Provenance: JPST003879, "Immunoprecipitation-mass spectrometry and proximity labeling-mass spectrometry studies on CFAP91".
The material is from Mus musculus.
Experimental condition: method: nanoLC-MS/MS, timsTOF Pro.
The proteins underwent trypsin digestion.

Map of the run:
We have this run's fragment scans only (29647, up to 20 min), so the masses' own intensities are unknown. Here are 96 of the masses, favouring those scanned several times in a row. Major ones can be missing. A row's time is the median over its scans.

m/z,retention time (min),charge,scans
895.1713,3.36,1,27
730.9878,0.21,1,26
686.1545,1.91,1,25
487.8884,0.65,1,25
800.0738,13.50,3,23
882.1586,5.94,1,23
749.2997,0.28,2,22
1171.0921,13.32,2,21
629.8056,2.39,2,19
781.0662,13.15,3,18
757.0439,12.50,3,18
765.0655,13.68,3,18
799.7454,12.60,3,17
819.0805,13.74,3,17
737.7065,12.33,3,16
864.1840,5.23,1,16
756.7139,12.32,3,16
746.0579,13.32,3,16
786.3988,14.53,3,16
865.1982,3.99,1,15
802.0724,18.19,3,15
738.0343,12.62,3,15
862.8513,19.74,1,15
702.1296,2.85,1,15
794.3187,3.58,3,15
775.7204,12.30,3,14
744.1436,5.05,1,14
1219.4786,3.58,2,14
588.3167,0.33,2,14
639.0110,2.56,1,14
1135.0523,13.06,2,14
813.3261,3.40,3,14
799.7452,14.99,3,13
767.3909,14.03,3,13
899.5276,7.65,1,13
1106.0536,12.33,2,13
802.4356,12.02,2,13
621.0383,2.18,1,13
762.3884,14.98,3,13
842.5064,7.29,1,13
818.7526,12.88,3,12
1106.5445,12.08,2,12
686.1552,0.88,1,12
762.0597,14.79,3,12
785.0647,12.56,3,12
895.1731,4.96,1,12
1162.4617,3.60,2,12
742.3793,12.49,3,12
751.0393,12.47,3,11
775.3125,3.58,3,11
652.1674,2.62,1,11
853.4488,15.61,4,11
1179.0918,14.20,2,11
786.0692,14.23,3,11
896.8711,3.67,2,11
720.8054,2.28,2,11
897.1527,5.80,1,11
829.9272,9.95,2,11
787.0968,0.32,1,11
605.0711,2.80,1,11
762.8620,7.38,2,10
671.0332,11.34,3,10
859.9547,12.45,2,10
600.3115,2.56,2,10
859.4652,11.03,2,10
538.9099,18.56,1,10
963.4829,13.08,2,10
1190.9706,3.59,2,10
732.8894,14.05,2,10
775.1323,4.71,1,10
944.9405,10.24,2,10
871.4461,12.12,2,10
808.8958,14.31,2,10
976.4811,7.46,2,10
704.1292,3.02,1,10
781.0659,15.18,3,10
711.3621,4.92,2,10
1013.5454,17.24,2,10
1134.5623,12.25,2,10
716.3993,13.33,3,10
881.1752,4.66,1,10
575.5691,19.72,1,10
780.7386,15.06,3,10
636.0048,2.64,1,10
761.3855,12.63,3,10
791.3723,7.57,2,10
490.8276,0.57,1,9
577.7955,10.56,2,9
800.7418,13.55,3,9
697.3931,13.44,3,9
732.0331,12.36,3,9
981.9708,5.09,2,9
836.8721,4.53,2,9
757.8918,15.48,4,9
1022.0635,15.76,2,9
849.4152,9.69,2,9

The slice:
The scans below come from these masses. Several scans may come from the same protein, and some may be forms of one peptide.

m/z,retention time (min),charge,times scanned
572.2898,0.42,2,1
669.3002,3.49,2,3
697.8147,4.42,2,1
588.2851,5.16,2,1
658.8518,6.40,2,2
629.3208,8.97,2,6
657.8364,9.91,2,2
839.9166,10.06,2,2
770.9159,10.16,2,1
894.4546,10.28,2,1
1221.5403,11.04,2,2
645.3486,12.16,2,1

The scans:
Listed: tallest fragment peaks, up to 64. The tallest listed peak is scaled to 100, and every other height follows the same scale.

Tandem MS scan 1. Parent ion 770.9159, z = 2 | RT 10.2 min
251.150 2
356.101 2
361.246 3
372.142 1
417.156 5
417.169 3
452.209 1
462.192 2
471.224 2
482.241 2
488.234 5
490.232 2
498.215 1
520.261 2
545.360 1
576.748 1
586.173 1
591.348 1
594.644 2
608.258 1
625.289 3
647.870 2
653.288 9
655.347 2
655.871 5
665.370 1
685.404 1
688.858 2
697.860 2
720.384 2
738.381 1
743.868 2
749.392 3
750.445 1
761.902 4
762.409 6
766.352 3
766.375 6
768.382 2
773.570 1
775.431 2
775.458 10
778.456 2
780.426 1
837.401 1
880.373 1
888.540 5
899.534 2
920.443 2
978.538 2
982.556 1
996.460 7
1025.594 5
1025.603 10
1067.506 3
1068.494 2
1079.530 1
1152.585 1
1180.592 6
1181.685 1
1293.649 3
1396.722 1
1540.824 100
Fragment annotation: 361.246 y3, 417.156 b4, 498.215 b5-H2O, 545.360 y5, 591.348 y11²⁺, 625.289 a6, 653.288 b6, 655.871 y12²⁺, 688.858 b13-H2O²⁺, 697.860 b13²⁺, 720.384 y13²⁺, 738.381 a7, 761.902 prec-H2O²⁺, 762.409 prec-NH3²⁺, 766.375 b7, 775.458 y7, 888.540 y8, 996.460 b9, 1025.603 y9, 1067.506 b10, 1152.585 a11, 1180.592 b11, 1181.685 y11, 1293.649 b12, 1540.824 prec
Peptide call: TEEGVHITEALITK
Match confidence: 99%
Other candidates: none found

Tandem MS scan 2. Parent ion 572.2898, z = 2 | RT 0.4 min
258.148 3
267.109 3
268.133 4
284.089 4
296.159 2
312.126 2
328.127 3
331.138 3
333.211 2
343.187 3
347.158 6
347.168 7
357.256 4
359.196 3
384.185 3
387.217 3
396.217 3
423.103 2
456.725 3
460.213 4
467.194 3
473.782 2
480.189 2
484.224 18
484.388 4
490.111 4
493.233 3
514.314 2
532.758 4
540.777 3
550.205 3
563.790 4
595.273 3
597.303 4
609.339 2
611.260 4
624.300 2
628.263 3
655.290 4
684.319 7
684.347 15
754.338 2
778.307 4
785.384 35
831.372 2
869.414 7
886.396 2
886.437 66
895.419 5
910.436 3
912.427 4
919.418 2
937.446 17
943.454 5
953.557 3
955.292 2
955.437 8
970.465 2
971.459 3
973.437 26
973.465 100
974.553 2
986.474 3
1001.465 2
Fragment annotation: 258.148 b2, 347.168 y3, 359.196 b3, 467.194 y4-NH3, 484.224 y4, 597.303 y5, 684.347 y6, 785.384 y7, 869.414 y8-NH3, 886.437 y8, 973.465 y9
Peptide call: [Carbamidomethyl]-ISTTSIHGDR
Match confidence: 75%
Other candidates: none found

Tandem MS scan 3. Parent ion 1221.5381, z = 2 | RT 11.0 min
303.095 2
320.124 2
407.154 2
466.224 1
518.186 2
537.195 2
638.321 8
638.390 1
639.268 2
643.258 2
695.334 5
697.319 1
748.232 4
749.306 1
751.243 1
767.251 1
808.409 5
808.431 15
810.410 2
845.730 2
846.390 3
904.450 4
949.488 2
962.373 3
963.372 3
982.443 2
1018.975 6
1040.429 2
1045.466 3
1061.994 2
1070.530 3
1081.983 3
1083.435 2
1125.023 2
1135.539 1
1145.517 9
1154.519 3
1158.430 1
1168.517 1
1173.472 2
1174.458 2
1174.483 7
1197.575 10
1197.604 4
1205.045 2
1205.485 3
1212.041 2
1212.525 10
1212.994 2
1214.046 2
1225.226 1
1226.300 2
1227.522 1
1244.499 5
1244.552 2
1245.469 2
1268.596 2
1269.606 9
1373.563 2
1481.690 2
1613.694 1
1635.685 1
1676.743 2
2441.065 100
Fragment annotation: 320.124 y2, 407.154 y3, 518.186 y4-H2O, 638.321 b6, 643.258 PVDDES internal, 695.334 b7, 748.232 y6-H2O, 808.431 b8, 962.373 y8, 963.372 y8 13C, 1061.994 b21²⁺, 1173.472 y10, 1212.525 prec-H2O²⁺, 1244.499 y11, 1269.606 b13, 1373.563 y12
Peptide call: HTLNTAGISSSQ[Deamidated]APNPVDDESWD
Match confidence: 65%
Other candidates: HTLNTAGISSSQAPNPVDDESWD at M+1 (confidence 10%); HTLNTAGISSSQAPN[Deamidated]PVDDESWD (confidence 5%)

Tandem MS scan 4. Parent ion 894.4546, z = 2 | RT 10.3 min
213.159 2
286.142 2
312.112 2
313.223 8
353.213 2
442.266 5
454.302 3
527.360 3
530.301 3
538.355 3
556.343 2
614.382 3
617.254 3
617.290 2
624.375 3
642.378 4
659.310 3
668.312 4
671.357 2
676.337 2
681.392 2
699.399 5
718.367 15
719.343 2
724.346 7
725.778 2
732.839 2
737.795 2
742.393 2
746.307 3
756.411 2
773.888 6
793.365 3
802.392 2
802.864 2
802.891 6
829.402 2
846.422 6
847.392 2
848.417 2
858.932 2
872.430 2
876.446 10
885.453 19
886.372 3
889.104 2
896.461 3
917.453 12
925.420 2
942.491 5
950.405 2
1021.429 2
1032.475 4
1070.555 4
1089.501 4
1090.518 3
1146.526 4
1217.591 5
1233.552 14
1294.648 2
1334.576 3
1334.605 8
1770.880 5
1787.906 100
Fragment annotation: 454.302 b5, 530.301 y5, 614.382 a7, 617.290 y13²⁺, 624.375 b7-H2O, 642.378 b7, 681.392 b8-H2O, 699.399 b8, 718.367 y7, 724.346 y15²⁺, 756.411 b9, 773.888 y16²⁺, 802.392 y17²⁺, 829.402 y8-NH3, 846.422 y8, 858.932 y18²⁺, 885.453 prec-H2O²⁺, 917.453 y9, 942.491 b11, 1032.475 y10, 1070.555 b12, 1089.501 y11, 1146.526 y12, 1233.552 y13, 1334.605 y14, 1787.906 prec
Peptide call: AIGVLTSGGDAQGMNAAVR
Match confidence: 99%
Other candidates: none found

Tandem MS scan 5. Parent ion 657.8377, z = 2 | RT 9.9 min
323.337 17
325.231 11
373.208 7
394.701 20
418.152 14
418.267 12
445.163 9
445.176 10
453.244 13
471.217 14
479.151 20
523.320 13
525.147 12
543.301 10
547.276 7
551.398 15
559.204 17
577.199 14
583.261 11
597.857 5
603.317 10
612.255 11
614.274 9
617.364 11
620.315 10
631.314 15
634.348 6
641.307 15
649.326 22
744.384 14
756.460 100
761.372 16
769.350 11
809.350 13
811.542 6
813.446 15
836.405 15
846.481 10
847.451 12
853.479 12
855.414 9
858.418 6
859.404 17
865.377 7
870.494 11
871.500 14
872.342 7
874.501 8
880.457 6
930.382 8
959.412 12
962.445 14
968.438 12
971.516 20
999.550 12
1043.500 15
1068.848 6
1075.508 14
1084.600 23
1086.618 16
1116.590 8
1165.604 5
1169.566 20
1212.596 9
Fragment annotation: 418.267 y4, 445.163 b4, 453.244 NPLQ internal, 523.320 PLQAL internal, 559.204 b5, 649.326 prec-NH3²⁺, 756.460 y7, 769.350 b7, 853.479 y8-NH3, 870.494 y8, 968.438 b9, 999.550 y9
Peptide call: [Carbamidomethyl]-GSNENPLQALSK
Match confidence: 70%
Other candidates: none found

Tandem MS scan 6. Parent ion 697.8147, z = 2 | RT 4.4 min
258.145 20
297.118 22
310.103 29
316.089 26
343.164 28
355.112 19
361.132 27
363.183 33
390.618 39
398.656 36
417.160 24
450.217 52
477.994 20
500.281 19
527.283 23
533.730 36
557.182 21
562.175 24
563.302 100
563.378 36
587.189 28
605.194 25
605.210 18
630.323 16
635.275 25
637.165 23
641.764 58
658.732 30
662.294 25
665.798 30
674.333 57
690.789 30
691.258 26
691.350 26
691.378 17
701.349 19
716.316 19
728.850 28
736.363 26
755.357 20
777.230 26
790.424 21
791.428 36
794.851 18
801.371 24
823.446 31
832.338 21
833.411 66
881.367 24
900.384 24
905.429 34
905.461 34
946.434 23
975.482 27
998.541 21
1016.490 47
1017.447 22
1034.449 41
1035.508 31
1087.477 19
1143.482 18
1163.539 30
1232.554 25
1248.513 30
Fragment annotation: 361.132 b3, 363.183 y3, 450.217 y4, 563.302 y5, 587.189 b5-H2O, 605.210 b5, 674.333 y6-NH3, 691.350 y6, 790.424 y7, 832.338 b7, 905.461 y8, 1016.490 y9-H2O, 1017.447 y9-NH3, 1143.482 b10-H2O, 1163.539 y10, 1232.554 y11-H2O, 1248.513 b11
Peptide call: [Carbamidomethyl]-SSEEDVQLSESK
Match confidence: 70%
Other candidates: none found

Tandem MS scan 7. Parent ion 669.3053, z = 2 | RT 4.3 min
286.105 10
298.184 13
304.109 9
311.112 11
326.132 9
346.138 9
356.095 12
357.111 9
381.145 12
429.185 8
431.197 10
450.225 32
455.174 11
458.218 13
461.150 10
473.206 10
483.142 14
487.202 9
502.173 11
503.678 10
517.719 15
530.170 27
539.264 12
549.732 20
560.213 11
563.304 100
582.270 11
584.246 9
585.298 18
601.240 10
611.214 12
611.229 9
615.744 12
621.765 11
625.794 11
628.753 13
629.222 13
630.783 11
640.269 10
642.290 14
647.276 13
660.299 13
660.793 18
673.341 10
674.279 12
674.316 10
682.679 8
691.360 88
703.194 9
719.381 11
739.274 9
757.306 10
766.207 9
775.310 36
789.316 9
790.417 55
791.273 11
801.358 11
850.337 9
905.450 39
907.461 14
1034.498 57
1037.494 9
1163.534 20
Fragment annotation: 286.105 b3-H2O, 304.109 b3, 450.225 y4, 461.150 SEED internal, 530.170 b5-H2O, 563.304 y5, 582.270 y10²⁺, 625.794 y11²⁺, 660.299 prec-H2O²⁺, 660.793 prec-NH3²⁺, 673.341 y6-H2O, 691.360 y6, 757.306 b7-H2O, 775.310 b7, 790.417 y7, 905.450 y8, 1034.498 y9, 1163.534 y10
Peptide call: SSEEDVQLSESK
Match confidence: 99%
Other candidates: none found

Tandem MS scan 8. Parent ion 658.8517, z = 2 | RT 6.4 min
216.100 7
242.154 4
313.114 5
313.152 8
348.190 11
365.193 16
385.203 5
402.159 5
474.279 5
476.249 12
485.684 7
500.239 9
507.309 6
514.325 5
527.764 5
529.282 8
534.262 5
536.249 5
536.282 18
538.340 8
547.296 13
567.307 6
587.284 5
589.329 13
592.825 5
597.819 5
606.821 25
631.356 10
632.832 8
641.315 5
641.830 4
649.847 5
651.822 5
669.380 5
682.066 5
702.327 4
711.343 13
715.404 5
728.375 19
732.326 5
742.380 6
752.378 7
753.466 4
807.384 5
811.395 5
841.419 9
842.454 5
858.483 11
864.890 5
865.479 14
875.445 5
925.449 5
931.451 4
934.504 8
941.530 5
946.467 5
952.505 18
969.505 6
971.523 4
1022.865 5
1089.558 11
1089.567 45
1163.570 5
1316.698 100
Fragment annotation: 348.190 y3, 365.193 b3, 476.249 y4, 536.282 y9-H2O²⁺, 547.296 b5-H2O, 589.329 y5, 592.825 y10-H2O²⁺, 649.847 prec-H2O²⁺, 711.343 b6-NH3, 728.375 b6, 865.479 y7, 934.504 y8-H2O, 952.505 y8, 969.505 b8, 1089.567 y9, 1316.698 prec
Peptide call: NIHSLYLQSNK
Match confidence: 99%
Other candidates: none found

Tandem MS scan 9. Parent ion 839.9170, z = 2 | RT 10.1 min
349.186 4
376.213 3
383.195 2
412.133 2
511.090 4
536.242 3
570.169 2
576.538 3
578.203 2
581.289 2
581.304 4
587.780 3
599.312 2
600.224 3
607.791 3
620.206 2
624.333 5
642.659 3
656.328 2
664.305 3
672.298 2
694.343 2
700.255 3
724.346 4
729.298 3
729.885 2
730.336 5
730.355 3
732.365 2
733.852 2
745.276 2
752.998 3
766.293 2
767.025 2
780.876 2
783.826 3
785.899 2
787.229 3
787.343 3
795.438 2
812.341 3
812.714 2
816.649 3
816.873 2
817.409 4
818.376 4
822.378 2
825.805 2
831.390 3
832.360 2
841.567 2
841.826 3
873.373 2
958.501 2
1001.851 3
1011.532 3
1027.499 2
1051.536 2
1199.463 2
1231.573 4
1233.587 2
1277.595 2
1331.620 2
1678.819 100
Fragment annotation: 349.186 b2, 624.333 y5, 1231.573 y10, 1678.819 prec
Peptide call: [Carbamidomethyl]-YKVC[Carbamidomethyl]NYGLTFTQK
Match confidence: 35%
Other candidates: none found

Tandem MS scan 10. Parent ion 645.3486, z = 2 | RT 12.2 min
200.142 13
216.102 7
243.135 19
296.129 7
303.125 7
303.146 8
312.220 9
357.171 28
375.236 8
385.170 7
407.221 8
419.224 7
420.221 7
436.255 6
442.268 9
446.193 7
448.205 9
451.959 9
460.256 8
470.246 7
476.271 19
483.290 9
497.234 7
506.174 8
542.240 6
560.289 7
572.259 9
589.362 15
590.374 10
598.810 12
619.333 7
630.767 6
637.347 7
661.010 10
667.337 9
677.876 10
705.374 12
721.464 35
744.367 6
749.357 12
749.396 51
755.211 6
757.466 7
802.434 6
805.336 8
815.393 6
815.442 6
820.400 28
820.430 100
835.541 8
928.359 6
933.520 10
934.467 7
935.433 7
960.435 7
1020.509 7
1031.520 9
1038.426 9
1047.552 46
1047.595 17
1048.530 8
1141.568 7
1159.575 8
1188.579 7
Fragment annotation: 243.135 b2, 357.171 b3, 375.236 y3, 589.362 y5, 749.396 y6, 802.434 y7-H2O, 820.430 y7, 933.520 y8, 1047.552 y9, 1159.575 y10-NH3
Peptide call: IENLAC[Carbamidomethyl]ITSLR
Match confidence: 99%
Other candidates: none found

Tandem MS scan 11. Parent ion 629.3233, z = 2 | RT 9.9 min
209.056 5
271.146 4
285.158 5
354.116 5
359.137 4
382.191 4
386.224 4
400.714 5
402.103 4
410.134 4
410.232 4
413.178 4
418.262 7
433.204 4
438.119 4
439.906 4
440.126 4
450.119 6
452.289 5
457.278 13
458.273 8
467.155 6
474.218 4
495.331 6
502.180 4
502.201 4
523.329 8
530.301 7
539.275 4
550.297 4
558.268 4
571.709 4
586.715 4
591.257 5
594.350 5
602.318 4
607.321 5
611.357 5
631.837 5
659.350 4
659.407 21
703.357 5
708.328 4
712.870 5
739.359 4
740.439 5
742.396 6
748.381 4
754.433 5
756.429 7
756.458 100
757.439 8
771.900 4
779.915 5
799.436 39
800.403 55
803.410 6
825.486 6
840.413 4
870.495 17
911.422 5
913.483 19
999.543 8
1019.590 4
Fragment annotation: 418.262 y4, 502.180 b5, 659.407 y6, 756.458 y7, 870.495 y8, 911.422 b9, 999.543 y9
Peptide call: GSNENPLQALSK
Match confidence: 99%
Other candidates: none found

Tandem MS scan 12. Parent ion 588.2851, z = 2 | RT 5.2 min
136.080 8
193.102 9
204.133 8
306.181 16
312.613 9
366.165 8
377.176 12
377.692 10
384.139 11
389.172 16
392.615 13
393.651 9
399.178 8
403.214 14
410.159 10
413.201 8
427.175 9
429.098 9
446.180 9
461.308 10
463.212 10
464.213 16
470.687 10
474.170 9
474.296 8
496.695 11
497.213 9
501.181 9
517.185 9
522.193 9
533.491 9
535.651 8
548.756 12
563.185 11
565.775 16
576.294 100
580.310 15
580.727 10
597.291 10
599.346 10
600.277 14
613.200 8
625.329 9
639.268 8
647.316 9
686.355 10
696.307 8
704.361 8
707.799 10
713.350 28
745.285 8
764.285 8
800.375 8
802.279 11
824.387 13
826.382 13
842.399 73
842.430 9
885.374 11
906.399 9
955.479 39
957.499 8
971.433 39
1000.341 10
Fragment annotation: 204.133 y2, 306.181 a2, 446.180 y5-NH3, 463.212 b3, 576.294 y6, 600.277 b4, 713.350 b5, 800.375 b6, 824.387 y8-H2O, 842.399 y8, 955.479 y9
Peptide call: [Carbamidomethyl]-YLEHLSGDGK
Match confidence: 85%
Other candidates: none found

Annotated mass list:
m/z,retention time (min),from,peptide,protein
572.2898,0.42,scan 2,[Carbamidomethyl]-ISTTSIHGDR (uncertain),"Ddx4, if the peptide is right"
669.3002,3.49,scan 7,SSEEDVQLSESK,Txndc2
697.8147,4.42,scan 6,[Carbamidomethyl]-SSEEDVQLSESK (uncertain),"Txndc2, if the peptide is right"
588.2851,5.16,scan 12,[Carbamidomethyl]-YLEHLSGDGK,Pfkp
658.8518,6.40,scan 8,NIHSLYLQSNK,Lrrc46
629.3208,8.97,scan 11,GSNENPLQALSK,Txndc2
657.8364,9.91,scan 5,[Carbamidomethyl]-GSNENPLQALSK (uncertain),"Txndc2, if the peptide is right"
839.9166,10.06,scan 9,[Carbamidomethyl]-YKVC[Carbamidomethyl]NYGLTFTQK (only a guess),"Vdac3, if the peptide is right"
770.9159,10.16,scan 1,TEEGVHITEALITK,Lrrc46
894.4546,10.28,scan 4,AIGVLTSGGDAQGMNAAVR,Pfkp (or a close relative)
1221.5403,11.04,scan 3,HTLNTAGISSSQ[Deamidated]APNPVDDESWD (uncertain),"Ddx4, if the peptide is right"
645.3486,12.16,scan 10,IENLAC[Carbamidomethyl]ITSLR,Lrrc46

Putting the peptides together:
- Scans 1, 8 and 10: 3 peptides of Leucine-rich repeat-containing protein 46 (Lrrc46, Q9DAP0). These scans cover residues 15-28, 71-81 and 85-95 of its 323 residues.
- Scans 4 and 12: 2 peptides of ATP-dependent 6-phosphofructokinase, platelet type (Pfkp, Q9WUA3). These scans cover residues 15-43 of its 784 residues. 1 of the peptides could also come from a close relative.
- Scans 7 and 11: 2 peptides of Thioredoxin domain-containing protein 2 (Txndc2, Q6P902). These scans cover residues 13-24 and 385-396 of its 515 residues. Scans 5 and 6 may belong here too.